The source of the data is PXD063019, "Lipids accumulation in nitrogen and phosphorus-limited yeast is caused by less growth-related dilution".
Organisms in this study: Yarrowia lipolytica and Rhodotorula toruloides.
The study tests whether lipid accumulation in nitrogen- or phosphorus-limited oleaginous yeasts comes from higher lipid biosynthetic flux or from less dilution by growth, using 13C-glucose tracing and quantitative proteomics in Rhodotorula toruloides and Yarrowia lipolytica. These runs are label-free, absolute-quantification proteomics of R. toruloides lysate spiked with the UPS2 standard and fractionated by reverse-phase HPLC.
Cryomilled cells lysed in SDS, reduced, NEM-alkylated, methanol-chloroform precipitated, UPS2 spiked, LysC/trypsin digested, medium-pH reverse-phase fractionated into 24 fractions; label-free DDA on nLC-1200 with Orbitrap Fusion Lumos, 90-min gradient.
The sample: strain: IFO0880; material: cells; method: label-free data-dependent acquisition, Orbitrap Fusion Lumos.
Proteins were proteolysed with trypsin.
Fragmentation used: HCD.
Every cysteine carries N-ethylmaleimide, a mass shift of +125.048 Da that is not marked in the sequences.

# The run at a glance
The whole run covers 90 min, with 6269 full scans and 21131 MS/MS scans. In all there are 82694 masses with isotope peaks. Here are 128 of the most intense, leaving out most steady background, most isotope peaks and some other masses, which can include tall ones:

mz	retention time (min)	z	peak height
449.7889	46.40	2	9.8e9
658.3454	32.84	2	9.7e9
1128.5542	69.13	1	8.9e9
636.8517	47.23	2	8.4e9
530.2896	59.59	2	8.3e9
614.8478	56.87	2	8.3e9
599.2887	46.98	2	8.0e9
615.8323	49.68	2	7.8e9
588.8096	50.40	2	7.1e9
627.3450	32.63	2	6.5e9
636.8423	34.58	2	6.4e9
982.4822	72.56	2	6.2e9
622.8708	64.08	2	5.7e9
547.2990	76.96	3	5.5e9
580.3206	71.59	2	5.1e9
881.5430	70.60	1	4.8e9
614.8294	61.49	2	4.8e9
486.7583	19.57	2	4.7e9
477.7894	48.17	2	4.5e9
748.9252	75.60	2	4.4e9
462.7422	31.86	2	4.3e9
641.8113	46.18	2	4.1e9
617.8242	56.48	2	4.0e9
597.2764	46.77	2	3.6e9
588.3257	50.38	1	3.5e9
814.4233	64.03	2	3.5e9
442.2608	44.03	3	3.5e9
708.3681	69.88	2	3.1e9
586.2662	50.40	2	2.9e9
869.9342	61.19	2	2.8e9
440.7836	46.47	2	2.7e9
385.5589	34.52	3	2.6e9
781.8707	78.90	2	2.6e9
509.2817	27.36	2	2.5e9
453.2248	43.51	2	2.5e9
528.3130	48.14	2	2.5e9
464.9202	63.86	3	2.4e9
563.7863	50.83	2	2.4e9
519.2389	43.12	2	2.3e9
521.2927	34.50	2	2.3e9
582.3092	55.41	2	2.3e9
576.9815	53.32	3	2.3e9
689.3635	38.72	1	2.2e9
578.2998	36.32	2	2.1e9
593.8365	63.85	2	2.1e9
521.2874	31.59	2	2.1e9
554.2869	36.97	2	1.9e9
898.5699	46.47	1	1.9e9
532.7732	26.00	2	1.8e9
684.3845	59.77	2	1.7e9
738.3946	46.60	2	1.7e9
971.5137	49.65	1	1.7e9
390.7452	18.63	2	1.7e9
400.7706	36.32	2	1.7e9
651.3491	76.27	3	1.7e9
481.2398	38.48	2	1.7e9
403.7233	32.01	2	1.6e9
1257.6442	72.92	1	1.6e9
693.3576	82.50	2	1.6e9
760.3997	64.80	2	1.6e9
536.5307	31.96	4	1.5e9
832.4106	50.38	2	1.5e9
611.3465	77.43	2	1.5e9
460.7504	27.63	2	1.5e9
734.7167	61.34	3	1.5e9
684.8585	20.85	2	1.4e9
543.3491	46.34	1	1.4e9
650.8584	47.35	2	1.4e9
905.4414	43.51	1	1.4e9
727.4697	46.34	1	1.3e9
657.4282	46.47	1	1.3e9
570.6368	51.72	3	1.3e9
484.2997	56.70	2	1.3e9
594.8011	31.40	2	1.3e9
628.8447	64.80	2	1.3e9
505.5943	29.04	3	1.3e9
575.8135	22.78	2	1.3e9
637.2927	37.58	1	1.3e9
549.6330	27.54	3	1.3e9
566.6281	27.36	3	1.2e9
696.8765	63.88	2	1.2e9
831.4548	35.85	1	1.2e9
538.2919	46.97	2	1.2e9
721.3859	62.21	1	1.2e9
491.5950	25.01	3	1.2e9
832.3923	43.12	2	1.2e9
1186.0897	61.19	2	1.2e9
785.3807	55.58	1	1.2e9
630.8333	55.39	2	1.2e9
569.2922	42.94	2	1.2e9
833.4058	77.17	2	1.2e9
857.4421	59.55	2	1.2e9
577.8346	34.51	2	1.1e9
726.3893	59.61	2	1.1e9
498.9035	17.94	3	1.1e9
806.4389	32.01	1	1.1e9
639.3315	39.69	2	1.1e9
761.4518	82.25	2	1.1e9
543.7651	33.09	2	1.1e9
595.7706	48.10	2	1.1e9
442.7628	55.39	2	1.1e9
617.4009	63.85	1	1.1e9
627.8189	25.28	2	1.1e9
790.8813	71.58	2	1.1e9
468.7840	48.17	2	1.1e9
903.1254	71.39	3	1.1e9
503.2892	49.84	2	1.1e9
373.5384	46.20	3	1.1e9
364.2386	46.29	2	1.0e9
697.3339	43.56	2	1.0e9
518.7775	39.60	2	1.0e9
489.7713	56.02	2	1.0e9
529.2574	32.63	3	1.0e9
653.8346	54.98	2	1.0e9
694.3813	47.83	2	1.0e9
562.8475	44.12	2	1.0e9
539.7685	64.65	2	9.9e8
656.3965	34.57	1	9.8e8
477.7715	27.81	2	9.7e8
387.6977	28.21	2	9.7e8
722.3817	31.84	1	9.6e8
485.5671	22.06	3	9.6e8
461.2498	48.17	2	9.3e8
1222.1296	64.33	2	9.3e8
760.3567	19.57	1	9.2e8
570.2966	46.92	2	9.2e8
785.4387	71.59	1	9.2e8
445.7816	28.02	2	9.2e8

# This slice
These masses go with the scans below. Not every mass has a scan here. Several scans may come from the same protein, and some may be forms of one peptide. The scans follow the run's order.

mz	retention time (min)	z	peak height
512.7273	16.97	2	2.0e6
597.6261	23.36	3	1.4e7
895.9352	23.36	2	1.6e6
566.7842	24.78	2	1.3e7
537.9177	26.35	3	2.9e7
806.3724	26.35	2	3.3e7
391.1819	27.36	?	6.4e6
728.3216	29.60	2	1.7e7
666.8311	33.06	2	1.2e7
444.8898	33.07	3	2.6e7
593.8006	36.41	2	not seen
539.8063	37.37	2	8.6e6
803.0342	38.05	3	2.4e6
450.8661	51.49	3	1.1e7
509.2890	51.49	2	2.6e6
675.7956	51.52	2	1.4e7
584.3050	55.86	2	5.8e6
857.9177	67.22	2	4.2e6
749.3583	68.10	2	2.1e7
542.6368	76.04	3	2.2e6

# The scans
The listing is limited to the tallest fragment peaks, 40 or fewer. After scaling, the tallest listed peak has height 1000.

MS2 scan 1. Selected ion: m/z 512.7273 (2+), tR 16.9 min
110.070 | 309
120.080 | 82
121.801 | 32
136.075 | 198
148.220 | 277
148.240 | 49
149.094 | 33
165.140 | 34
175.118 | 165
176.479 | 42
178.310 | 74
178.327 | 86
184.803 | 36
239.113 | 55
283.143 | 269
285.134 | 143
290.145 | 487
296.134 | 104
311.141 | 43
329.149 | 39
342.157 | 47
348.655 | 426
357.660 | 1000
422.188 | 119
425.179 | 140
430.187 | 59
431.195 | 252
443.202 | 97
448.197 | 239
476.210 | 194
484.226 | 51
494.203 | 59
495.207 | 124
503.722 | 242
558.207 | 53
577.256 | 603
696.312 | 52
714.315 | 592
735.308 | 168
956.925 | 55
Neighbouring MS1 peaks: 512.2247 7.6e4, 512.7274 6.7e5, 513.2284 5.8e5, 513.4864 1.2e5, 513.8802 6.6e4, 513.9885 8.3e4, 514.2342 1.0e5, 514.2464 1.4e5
Candidates, best first: {"YFHTADDR": "highly likely"}
From: BY PROTMAP: gi|472581643|gb|EMS19371.1| zinc finger, PHD-type protein [Rhodosporidium toruloides NP11] (FGENESH: predicted gene_9.509, A0A0K3CKU7)
What each peak is:
| m/z | ion |
|---|---|
| 175.118 | y1 |
| 290.145 | y2 |
| 476.210 | y4 |
| 577.256 | y5 |
| 714.315 | y6 |
| 357.660 | y6^2 |
| 431.195 | y7^2 |
| 311.141 | b2 |
| 448.197 | b3 |
| 735.308 | b6 |
| 348.655 | y6-18^2 |
| 422.188 | y7-18^2 |
| 430.187 | b3-18 |
| 283.143 | a2 |
| 503.722 | precursor-18^2 |
| 239.113 | int(HT) |
| 285.134 | int(FH) |
| 425.179 | int(HTAD) |
| 110.070 | imm(H) |
| 120.080 | imm(F) |
| 136.075 | imm(Y) |

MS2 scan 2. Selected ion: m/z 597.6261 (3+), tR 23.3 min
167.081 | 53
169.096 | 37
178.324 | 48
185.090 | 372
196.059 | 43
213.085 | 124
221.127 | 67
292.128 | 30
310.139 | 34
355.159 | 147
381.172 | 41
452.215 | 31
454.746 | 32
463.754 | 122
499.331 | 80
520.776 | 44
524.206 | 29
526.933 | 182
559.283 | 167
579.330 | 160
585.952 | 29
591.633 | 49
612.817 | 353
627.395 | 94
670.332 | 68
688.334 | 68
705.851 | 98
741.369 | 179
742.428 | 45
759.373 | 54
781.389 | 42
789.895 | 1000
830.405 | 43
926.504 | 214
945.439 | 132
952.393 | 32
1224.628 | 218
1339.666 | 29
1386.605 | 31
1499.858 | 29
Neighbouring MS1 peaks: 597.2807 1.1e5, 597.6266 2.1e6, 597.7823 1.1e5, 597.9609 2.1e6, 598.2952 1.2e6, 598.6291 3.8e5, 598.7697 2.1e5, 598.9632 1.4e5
Candidates, best first: {"DPPAADPSNPSDQPVRK": "almost certain"}
From: BY PROTMAP: gi|472581643|gb|EMS19371.1| zinc finger, PHD-type protein [Rhodosporidium toruloides NP11] (FGENESH: predicted gene_9.509, A0A0K3CKU7)
What each peak is:
| m/z | ion |
|---|---|
| 499.331 | y4 |
| 627.395 | y5 |
| 742.428 | y6 |
| 926.504 | y8 |
| 463.754 | y8^2 |
| 520.776 | y9^2 |
| 1224.628 | y11 |
| 612.817 | y11^2 |
| 1339.666 | y12 |
| 670.332 | y12^2 |
| 705.851 | y13^2 |
| 741.369 | y14^2 |
| 789.895 | y15^2 |
| 526.933 | y15^3 |
| 559.283 | y16^3 |
| 213.085 | b2 |
| 310.139 | b3 |
| 381.172 | b4 |
| 452.215 | b5 |
| 454.746 | y8-18^2 |
| 781.389 | y15-17^2 |
| 292.128 | b3-18 |
| 185.090 | a2 |
| 591.633 | precursor-18^3 |
| 169.096 | int(PA) |
| 355.159 | int(PAAD) |

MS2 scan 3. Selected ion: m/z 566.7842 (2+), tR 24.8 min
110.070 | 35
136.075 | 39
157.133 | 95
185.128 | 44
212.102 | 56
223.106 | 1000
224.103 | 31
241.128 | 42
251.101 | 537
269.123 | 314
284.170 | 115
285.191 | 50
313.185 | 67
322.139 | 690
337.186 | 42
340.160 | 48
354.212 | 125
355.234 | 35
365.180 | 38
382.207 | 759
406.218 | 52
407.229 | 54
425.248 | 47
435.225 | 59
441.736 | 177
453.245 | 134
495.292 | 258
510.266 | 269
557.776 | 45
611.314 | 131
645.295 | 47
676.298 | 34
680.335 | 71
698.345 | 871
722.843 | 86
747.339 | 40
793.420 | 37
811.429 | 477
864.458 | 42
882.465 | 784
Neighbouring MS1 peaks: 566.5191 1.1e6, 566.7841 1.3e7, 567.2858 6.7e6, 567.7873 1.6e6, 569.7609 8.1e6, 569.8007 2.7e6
Candidates, best first: {"SYAISTPEHK": "almost certain"}
From: Probable acetate kinase (FGENESH: predicted gene_3.561, A0A0K3C947)
What each peak is:
| m/z | ion |
|---|---|
| 284.170 | y2 |
| 510.266 | y4 |
| 611.314 | y5 |
| 698.345 | y6 |
| 811.429 | y7 |
| 406.218 | y7^2 |
| 882.465 | y8 |
| 441.736 | y8^2 |
| 251.101 | b2 |
| 322.139 | b3 |
| 435.225 | b4 |
| 680.335 | y6-18 |
| 793.420 | y7-18 |
| 864.458 | y8-18 |
| 223.106 | a2 |
| 407.229 | a4 |
| 557.776 | precursor-18^2 |
| 157.133 | int(AI-28) |
| 185.128 | int(AI) |
| 110.070 | imm(H) |
| 136.075 | imm(Y) |

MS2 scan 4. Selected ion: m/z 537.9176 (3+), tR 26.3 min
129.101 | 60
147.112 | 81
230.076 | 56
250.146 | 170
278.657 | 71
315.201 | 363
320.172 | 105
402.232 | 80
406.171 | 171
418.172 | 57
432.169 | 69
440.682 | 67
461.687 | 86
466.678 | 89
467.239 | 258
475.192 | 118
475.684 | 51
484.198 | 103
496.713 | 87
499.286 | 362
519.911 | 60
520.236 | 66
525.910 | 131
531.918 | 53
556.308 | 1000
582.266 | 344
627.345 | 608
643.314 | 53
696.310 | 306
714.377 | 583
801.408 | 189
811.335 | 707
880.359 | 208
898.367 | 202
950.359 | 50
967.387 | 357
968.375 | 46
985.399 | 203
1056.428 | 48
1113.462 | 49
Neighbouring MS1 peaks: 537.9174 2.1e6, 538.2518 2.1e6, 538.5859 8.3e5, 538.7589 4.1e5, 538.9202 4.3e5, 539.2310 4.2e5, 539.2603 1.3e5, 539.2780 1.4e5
Candidates, best first: {"RYFDNDSSAGPSPAK": "almost certain"}
From: BY PROTMAP: gi|342320658|gb|EGU12597.1| Ribosomal processing [Rhodotorula glutinis ATCC 204091] (FGENESH: predicted gene_1.172, A0A0K3CB04)
What each peak is:
| m/z | ion |
|---|---|
| 147.112 | y1 |
| 315.201 | y3 |
| 402.232 | y4 |
| 499.286 | y5 |
| 250.146 | y5^2 |
| 556.308 | y6 |
| 278.657 | y6^2 |
| 627.345 | y7 |
| 714.377 | y8 |
| 801.408 | y9 |
| 320.172 | b2 |
| 467.239 | b3 |
| 582.266 | b4 |
| 696.310 | b5 |
| 811.335 | b6 |
| 406.171 | b6^2 |
| 898.367 | b7 |
| 985.399 | b8 |
| 1056.428 | b9 |
| 1113.462 | b10 |
| 129.101 | y1-18 |
| 880.359 | b7-18 |
| 440.682 | b7-18^2 |
| 967.387 | b8-18 |
| 968.375 | b8-17 |
| 484.198 | b8-18^2 |
| 531.918 | precursor-18^3 |
| 230.076 | int(DN) |

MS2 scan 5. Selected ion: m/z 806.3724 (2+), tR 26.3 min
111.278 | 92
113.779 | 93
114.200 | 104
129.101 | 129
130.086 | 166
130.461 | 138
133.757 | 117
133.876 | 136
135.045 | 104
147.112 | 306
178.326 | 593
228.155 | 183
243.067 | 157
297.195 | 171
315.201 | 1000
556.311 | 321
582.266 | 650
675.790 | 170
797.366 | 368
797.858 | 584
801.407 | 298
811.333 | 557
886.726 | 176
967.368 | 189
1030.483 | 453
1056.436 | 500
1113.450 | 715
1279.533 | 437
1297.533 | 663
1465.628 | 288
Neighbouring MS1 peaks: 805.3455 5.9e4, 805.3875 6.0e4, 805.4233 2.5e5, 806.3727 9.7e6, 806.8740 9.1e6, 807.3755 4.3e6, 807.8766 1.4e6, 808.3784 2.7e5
The same neutral mass as scan 4, at another charge and at about the same time. Shared peaks include that scan's b4, b6, b9, b10, y1, y3, y6 and y9.
Candidates, best first: {"RYFDNDSSAGPSPAK": "highly likely"}
From: BY PROTMAP: gi|342320658|gb|EGU12597.1| Ribosomal processing [Rhodotorula glutinis ATCC 204091] (FGENESH: predicted gene_1.172, A0A0K3CB04)
What each peak is:
| m/z | ion |
|---|---|
| 147.112 | y1 |
| 315.201 | y3 |
| 556.311 | y6 |
| 801.407 | y9 |
| 1030.483 | y11 |
| 582.266 | b4 |
| 811.333 | b6 |
| 1056.436 | b9 |
| 1113.450 | b10 |
| 1297.533 | b12 |
| 1465.628 | b14 |
| 129.101 | y1-18 |
| 130.086 | y1-17 |
| 1279.533 | b12-18 |
| 797.366 | precursor-18^2 |
| 797.858 | precursor-17^2 |

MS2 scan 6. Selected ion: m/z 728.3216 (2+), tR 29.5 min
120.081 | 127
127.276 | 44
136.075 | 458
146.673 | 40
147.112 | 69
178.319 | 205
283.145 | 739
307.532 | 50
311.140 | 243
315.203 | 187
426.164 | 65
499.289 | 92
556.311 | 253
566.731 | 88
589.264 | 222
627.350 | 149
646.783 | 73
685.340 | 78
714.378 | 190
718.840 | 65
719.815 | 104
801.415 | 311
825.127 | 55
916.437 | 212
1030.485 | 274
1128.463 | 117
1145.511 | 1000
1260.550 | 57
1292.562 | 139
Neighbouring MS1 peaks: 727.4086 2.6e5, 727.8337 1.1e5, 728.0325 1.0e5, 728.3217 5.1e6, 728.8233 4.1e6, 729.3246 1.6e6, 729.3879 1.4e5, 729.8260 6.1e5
Against scan 5, the neutral mass is about 156.10 Da lighter. The peaks in common include scan 5's y1, y3, y6, y9 and y11. Shifted by that mass: that scan's b4 to 426.164 (b3 here).
Candidates, best first: {"YFDNDSSAGPSPAK": "almost certain"}
From: BY PROTMAP: gi|342320658|gb|EGU12597.1| Ribosomal processing [Rhodotorula glutinis ATCC 204091] (FGENESH: predicted gene_1.172, A0A0K3CB04)
What each peak is:
| m/z | ion |
|---|---|
| 147.112 | y1 |
| 315.203 | y3 |
| 499.289 | y5 |
| 556.311 | y6 |
| 627.350 | y7 |
| 714.378 | y8 |
| 801.415 | y9 |
| 916.437 | y10 |
| 1030.485 | y11 |
| 1145.511 | y12 |
| 1292.562 | y13 |
| 646.783 | y13^2 |
| 311.140 | b2 |
| 426.164 | b3 |
| 283.145 | a2 |
| 719.815 | precursor-17^2 |
| 120.081 | imm(F) |
| 136.075 | imm(Y) |

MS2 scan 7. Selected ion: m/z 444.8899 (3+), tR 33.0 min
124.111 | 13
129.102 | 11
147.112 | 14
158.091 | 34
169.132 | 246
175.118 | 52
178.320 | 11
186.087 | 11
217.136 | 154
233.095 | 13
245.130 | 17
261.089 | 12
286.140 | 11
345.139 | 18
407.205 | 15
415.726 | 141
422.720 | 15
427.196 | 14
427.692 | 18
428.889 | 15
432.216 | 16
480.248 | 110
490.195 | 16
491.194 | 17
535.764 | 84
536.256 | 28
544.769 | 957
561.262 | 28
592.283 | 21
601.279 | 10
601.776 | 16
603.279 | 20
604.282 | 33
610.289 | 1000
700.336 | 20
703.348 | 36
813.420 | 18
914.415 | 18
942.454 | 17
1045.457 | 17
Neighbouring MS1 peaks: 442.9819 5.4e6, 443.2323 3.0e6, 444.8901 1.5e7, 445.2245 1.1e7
Candidates, best first: {"LMEELREQER": "almost certain"}
From: BY PROTMAP: gi|472581643|gb|EMS19371.1| zinc finger, PHD-type protein [Rhodosporidium toruloides NP11] (FGENESH: predicted gene_9.509, A0A0K3CKU7)
What each peak is:
| m/z | ion |
|---|---|
| 175.118 | y1 |
| 432.216 | y3 |
| 561.262 | y4 |
| 415.726 | y6^2 |
| 480.248 | y7^2 |
| 544.769 | y8^2 |
| 610.289 | y9^2 |
| 245.130 | b2 |
| 158.091 | y1-17 |
| 700.336 | y5-17 |
| 813.420 | y6-17 |
| 942.454 | y7-17 |
| 535.764 | y8-18^2 |
| 536.256 | y8-17^2 |
| 601.279 | y9-18^2 |
| 601.776 | y9-17^2 |
| 217.136 | a2 |
| 233.095 | int(ME-28) |
| 261.089 | int(ME) |

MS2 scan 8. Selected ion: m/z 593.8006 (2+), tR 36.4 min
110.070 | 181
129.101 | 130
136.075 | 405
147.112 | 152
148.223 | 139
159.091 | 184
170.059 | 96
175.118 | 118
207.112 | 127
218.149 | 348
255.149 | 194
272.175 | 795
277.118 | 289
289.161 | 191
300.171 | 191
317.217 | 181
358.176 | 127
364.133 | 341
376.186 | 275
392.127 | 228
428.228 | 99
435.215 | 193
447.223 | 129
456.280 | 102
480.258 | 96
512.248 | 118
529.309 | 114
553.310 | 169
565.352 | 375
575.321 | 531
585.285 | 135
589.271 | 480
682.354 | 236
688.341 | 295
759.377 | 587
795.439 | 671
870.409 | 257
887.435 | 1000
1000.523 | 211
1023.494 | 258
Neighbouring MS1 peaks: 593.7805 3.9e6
Candidates, best first: {"WIQAVGQDNR": "almost certain"}
From: Peptidase S54 rhomboid domain-containing protein (FGENESH: predicted gene_2.247, A0A0K3C998)
What each peak is:
| m/z | ion |
|---|---|
| 175.118 | y1 |
| 289.161 | y2 |
| 589.271 | y5 |
| 688.341 | y6 |
| 759.377 | y7 |
| 887.435 | y8 |
| 1000.523 | y9 |
| 300.171 | b2 |
| 428.228 | b3 |
| 870.409 | y8-17 |
| 435.215 | y8-18^2 |
| 272.175 | a2 |
| 585.285 | precursor-17^2 |
| 159.091 | imm(W) |

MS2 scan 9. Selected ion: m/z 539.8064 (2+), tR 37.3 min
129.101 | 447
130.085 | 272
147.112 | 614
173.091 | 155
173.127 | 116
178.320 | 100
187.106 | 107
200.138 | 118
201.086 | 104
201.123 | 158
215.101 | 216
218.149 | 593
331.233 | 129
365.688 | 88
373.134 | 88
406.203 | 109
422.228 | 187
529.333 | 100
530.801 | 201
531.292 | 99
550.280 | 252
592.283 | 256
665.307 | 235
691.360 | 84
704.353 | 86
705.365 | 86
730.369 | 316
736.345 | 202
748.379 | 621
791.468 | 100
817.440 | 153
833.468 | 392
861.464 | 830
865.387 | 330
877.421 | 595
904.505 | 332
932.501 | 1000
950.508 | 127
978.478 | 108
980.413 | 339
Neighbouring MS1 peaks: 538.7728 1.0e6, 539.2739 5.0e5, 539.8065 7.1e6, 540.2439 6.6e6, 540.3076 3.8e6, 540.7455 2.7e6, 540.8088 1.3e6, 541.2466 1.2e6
Candidates, best first: {"MRVYPTLAK": "almost certain"}
From: tRNA-dihydrouridine(16/17) synthase [NAD(P)(+)] (FGENESH: predicted gene_8.13, A0A0K3CI51)
What each peak is:
| m/z | ion |
|---|---|
| 147.112 | y1 |
| 218.149 | y2 |
| 331.233 | y3 |
| 529.333 | y5 |
| 791.468 | y7 |
| 550.280 | b4 |
| 748.379 | b6 |
| 861.464 | b7 |
| 932.501 | b8 |
| 129.101 | y1-18 |
| 130.085 | y1-17 |
| 200.138 | y2-18 |
| 201.123 | y2-17 |
| 730.369 | b6-18 |
| 365.688 | b6-18^2 |
| 422.228 | b7-18^2 |
| 833.468 | a7 |
| 904.505 | a8 |
| 530.801 | precursor-18^2 |
| 531.292 | precursor-17^2 |
Probable second peptide in the scan: VDEAGMGSWK, charge 2, m/z 540.24; its peaks: b2 215.101, y6 665.307, y7 736.345, y8 865.387, y9 980.413

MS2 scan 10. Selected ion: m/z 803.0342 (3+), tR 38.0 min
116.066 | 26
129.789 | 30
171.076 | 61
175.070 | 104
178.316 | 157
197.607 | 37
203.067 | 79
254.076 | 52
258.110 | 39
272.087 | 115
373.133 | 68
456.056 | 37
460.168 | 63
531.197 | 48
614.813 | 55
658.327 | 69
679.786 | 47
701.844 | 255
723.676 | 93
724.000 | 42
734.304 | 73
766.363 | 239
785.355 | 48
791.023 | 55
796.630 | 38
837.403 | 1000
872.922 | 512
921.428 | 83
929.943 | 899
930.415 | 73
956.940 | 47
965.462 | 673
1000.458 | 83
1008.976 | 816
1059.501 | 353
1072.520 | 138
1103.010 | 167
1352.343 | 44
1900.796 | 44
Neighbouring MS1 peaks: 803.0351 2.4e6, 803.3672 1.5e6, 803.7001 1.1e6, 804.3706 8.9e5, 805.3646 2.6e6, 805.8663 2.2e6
Candidates, best first: not identified

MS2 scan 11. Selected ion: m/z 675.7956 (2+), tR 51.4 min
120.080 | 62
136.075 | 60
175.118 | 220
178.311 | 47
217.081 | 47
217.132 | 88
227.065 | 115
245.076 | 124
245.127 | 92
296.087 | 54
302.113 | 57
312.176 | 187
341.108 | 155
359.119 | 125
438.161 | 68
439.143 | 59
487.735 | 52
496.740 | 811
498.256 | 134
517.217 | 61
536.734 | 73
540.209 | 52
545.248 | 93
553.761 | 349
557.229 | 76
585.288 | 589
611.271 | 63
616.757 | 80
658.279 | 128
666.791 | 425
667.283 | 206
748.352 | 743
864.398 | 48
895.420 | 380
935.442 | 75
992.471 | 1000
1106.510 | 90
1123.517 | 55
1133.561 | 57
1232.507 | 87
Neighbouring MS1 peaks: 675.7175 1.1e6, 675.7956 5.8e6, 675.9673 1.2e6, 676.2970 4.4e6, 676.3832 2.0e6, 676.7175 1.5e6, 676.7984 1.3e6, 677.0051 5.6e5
Candidates, best first: {"EDNPFYSWHR": "almost certain"}
From: BY PROTMAP: gi|472581643|gb|EMS19371.1| zinc finger, PHD-type protein [Rhodosporidium toruloides NP11] (FGENESH: predicted gene_9.509, A0A0K3CKU7)
What each peak is:
| m/z | ion |
|---|---|
| 175.118 | y1 |
| 312.176 | y2 |
| 498.256 | y3 |
| 585.288 | y4 |
| 748.352 | y5 |
| 895.420 | y6 |
| 992.471 | y7 |
| 496.740 | y7^2 |
| 1106.510 | y8 |
| 553.761 | y8^2 |
| 611.271 | y9^2 |
| 245.076 | b2 |
| 359.119 | b3 |
| 487.735 | y7-18^2 |
| 545.248 | y8-17^2 |
| 227.065 | b2-18 |
| 341.108 | b3-18 |
| 438.161 | b4-18 |
| 439.143 | b4-17 |
| 217.081 | a2 |
| 666.791 | precursor-18^2 |
| 667.283 | precursor-17^2 |
| 217.132 | int(PF-28) |
| 245.127 | int(PF) |
| 120.080 | imm(F) |
| 136.075 | imm(Y) |

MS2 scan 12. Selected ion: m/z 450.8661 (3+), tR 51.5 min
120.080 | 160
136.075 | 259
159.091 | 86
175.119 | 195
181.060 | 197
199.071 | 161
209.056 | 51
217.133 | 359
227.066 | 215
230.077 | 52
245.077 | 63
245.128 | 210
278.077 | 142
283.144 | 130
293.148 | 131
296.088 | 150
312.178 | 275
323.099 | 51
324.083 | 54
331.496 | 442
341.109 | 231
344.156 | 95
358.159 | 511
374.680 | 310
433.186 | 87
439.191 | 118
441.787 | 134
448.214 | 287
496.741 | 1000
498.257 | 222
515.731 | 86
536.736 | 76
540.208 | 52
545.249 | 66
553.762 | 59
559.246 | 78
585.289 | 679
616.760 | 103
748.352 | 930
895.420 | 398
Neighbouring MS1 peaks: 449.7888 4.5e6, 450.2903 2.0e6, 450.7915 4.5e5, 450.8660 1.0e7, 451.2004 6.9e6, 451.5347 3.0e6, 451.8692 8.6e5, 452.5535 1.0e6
The same neutral mass as scan 11, in a different charge state and at about the same time. The peaks in common include scan 11's y1, y2, y3, y4, y5, y6, y7^2 and y8^2.
Candidates, best first: {"EDNPFYSWHR": "almost certain"}
From: BY PROTMAP: gi|472581643|gb|EMS19371.1| zinc finger, PHD-type protein [Rhodosporidium toruloides NP11] (FGENESH: predicted gene_9.509, A0A0K3CKU7)
What each peak is:
| m/z | ion |
|---|---|
| 175.119 | y1 |
| 312.178 | y2 |
| 498.257 | y3 |
| 585.289 | y4 |
| 293.148 | y4^2 |
| 748.352 | y5 |
| 374.680 | y5^2 |
| 895.420 | y6 |
| 448.214 | y6^2 |
| 496.741 | y7^2 |
| 331.496 | y7^3 |
| 553.762 | y8^2 |
| 245.077 | b2 |
| 545.249 | y8-17^2 |
| 227.066 | b2-18 |
| 341.109 | b3-18 |
| 217.133 | int(PF-28) |
| 230.077 | int(DN) |
| 245.128 | int(PF) |
| 120.080 | imm(F) |
| 136.075 | imm(Y) |
| 159.091 | imm(W) |

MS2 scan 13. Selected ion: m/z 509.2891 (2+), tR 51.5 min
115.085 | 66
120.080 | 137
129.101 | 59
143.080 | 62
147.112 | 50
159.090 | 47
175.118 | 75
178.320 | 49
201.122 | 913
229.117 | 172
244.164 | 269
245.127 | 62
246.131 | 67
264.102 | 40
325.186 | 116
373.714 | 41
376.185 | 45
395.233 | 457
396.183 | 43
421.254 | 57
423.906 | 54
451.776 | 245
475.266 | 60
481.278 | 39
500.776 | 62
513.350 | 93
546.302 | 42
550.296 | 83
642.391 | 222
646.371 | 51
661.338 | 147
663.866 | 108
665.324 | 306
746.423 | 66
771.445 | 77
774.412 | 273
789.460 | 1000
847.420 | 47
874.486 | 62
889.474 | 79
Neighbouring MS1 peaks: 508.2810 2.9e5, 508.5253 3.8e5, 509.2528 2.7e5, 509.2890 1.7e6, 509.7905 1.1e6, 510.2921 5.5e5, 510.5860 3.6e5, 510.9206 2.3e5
Candidates, best first: {"DIFERLPK": "almost certain"}
From: 1,3-beta-glucan synthase (AAT19DRAFT_15984, A0A2T0A5D3)
What each peak is:
| m/z | ion |
|---|---|
| 147.112 | y1 |
| 244.164 | y2 |
| 513.350 | y4 |
| 642.391 | y5 |
| 789.460 | y6 |
| 395.233 | y6^2 |
| 451.776 | y7^2 |
| 229.117 | b2 |
| 376.185 | b3 |
| 774.412 | b6 |
| 129.101 | y1-18 |
| 771.445 | y6-18 |
| 201.122 | a2 |
| 500.776 | precursor-17^2 |
| 546.302 | int(IFER) |
| 120.080 | imm(F) |

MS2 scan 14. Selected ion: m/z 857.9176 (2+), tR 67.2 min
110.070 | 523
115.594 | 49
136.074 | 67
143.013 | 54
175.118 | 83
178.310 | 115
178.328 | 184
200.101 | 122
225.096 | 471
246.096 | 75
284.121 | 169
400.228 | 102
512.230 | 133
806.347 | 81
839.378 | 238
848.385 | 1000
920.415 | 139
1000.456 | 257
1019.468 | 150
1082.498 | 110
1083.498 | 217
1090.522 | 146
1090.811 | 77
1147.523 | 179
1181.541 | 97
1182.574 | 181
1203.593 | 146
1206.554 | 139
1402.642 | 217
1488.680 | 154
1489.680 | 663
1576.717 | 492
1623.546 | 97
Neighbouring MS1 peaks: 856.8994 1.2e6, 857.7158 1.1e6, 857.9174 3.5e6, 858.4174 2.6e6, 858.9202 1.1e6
Candidates, best first: {"PADLDLAVNCGSSSIK": "highly likely"}
From: Probable acetate kinase (FGENESH: predicted gene_3.561, A0A0K3C947)
What each peak is:
| m/z | ion |
|---|---|
| 920.415 | y8 |
| 1019.468 | y9 |
| 1090.522 | y10 |
| 1203.593 | y11 |
| 284.121 | b3 |
| 512.230 | b5 |

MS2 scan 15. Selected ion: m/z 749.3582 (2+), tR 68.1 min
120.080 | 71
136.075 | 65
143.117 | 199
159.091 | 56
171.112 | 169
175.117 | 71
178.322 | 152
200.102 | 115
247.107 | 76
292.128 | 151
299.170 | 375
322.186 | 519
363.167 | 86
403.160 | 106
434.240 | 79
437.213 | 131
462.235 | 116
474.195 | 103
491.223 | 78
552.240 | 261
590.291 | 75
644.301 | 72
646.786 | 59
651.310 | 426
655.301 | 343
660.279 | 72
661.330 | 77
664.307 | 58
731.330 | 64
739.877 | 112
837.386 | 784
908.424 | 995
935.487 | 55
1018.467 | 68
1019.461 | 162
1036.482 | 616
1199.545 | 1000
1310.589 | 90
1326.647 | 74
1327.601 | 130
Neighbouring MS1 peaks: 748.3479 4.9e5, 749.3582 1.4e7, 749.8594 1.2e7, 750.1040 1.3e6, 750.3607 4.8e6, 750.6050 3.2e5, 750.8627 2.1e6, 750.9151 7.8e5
Candidates, best first: {"VAQYQAWVDDFR": "almost certain"}
From: tRNA-dihydrouridine(16/17) synthase [NAD(P)(+)] (FGENESH: predicted gene_8.13, A0A0K3CI51)
What each peak is:
| m/z | ion |
|---|---|
| 175.117 | y1 |
| 322.186 | y2 |
| 437.213 | y3 |
| 552.240 | y4 |
| 651.310 | y5 |
| 837.386 | y6 |
| 908.424 | y7 |
| 1036.482 | y8 |
| 1199.545 | y9 |
| 1327.601 | y10 |
| 664.307 | y10^2 |
| 171.112 | b2 |
| 299.170 | b3 |
| 462.235 | b4 |
| 590.291 | b5 |
| 661.330 | b6 |
| 1018.467 | y8-18 |
| 1019.461 | y8-17 |
| 655.301 | y10-18^2 |
| 644.301 | b6-17 |
| 143.117 | a2 |
| 434.240 | a4 |
| 200.102 | int(AQ) |
| 292.128 | int(QY) |
| 363.167 | int(AQY) |
| 491.223 | int(AQYQ) |
| 120.080 | imm(F) |
| 136.075 | imm(Y) |
| 159.091 | imm(W) |

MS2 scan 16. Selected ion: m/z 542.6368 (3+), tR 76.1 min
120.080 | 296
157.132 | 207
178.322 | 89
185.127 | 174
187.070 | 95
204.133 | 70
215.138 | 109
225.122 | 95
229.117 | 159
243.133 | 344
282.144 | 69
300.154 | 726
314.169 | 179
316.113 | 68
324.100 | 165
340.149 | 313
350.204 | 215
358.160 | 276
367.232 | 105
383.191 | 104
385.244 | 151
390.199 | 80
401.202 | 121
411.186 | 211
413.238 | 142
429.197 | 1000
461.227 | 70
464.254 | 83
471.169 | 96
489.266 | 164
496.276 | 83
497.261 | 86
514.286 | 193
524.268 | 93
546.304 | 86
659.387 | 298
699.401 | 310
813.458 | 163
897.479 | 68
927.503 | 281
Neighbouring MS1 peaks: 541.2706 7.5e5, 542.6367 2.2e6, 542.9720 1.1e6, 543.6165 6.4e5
Candidates, best first: {"FRIELPGNPILGDGK": "highly likely"}
From: 1,3-beta-glucan synthase (AAT19DRAFT_15984, A0A2T0A5D3)
What each peak is:
| m/z | ion |
|---|---|
| 204.133 | y2 |
| 489.266 | y5 |
| 699.401 | y7 |
| 350.204 | y7^2 |
| 546.304 | b4 |
| 659.387 | b5 |
| 813.458 | b7 |
| 927.503 | b8 |
| 464.254 | b8^2 |
| 496.276 | int(PILGD) |
| 120.080 | imm(F) |

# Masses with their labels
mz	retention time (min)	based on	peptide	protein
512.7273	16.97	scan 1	YFHTADDR	BY PROTMAP: gi|472581643|gb|EMS19371.1| zinc finger, PHD-type protein [Rhodosporidium toruloides NP11] (A0A0K3CKU7)
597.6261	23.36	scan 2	DPPAADPSNPSDQPVRK	BY PROTMAP: gi|472581643|gb|EMS19371.1| zinc finger, PHD-type protein [Rhodosporidium toruloides NP11] (A0A0K3CKU7)
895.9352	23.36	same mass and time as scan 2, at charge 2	DPPAADPSNPSDQPVRK	BY PROTMAP: gi|472581643|gb|EMS19371.1| zinc finger, PHD-type protein [Rhodosporidium toruloides NP11] (A0A0K3CKU7)
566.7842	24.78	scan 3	SYAISTPEHK	Probable acetate kinase (A0A0K3C947)
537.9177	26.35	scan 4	RYFDNDSSAGPSPAK	BY PROTMAP: gi|342320658|gb|EGU12597.1| Ribosomal processing [Rhodotorula glutinis ATCC 204091] (A0A0K3CB04)
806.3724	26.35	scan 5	RYFDNDSSAGPSPAK	BY PROTMAP: gi|342320658|gb|EGU12597.1| Ribosomal processing [Rhodotorula glutinis ATCC 204091] (A0A0K3CB04)
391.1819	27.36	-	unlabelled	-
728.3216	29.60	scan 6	YFDNDSSAGPSPAK	BY PROTMAP: gi|342320658|gb|EGU12597.1| Ribosomal processing [Rhodotorula glutinis ATCC 204091] (A0A0K3CB04)
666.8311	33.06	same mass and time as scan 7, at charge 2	LMEELREQER	BY PROTMAP: gi|472581643|gb|EMS19371.1| zinc finger, PHD-type protein [Rhodosporidium toruloides NP11] (A0A0K3CKU7)
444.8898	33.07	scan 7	LMEELREQER	BY PROTMAP: gi|472581643|gb|EMS19371.1| zinc finger, PHD-type protein [Rhodosporidium toruloides NP11] (A0A0K3CKU7)
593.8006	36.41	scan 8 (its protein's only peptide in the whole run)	WIQAVGQDNR	Peptidase S54 rhomboid domain-containing protein (A0A0K3C998) (rests on one peptide)
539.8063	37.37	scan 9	MRVYPTLAK	tRNA-dihydrouridine(16/17) synthase [NAD(P)(+)] (A0A0K3CI51)
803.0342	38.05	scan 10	unlabelled	-
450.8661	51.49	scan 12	EDNPFYSWHR	BY PROTMAP: gi|472581643|gb|EMS19371.1| zinc finger, PHD-type protein [Rhodosporidium toruloides NP11] (A0A0K3CKU7)
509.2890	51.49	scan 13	DIFERLPK	1,3-beta-glucan synthase (A0A2T0A5D3)
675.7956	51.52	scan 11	EDNPFYSWHR	BY PROTMAP: gi|472581643|gb|EMS19371.1| zinc finger, PHD-type protein [Rhodosporidium toruloides NP11] (A0A0K3CKU7)
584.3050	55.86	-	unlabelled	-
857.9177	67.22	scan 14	PADLDLAVNCGSSSIK	Probable acetate kinase (A0A0K3C947)
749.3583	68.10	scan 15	VAQYQAWVDDFR	tRNA-dihydrouridine(16/17) synthase [NAD(P)(+)] (A0A0K3CI51)
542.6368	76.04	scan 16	FRIELPGNPILGDGK	1,3-beta-glucan synthase (A0A2T0A5D3)

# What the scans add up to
- Scans 1, 2, 7, 11 and 12: 4 peptides of BY PROTMAP: gi|472581643|gb|EMS19371.1| zinc finger, PHD-type protein [Rhodosporidium toruloides NP11] (FGENESH: predicted gene_9.509, A0A0K3CKU7). These scans cover residues 96-105, 344-351, 357-373 and 645-654 of its 971 residues.
- Scans 3 and 14: 2 peptides of Probable acetate kinase (FGENESH: predicted gene_3.561, A0A0K3C947). These scans cover residues 2-17 and 175-184 of its 445 residues.
- Scans 4, 5 and 6: 2 peptides of BY PROTMAP: gi|342320658|gb|EGU12597.1| Ribosomal processing [Rhodotorula glutinis ATCC 204091] (FGENESH: predicted gene_1.172, A0A0K3CB04). These scans cover residues 6-20 of its 1132 residues.
- Scans 9 and 15: 2 peptides of tRNA-dihydrouridine(16/17) synthase [NAD(P)(+)] (FGENESH: predicted gene_8.13, A0A0K3CI51). These scans cover residues 190-198 and 397-408 of its 638 residues.
- Scans 13 and 16: 2 peptides of 1,3-beta-glucan synthase (AAT19DRAFT_15984, A0A2T0A5D3). These scans cover residues 671-678 and 1009-1023 of its 1763 residues.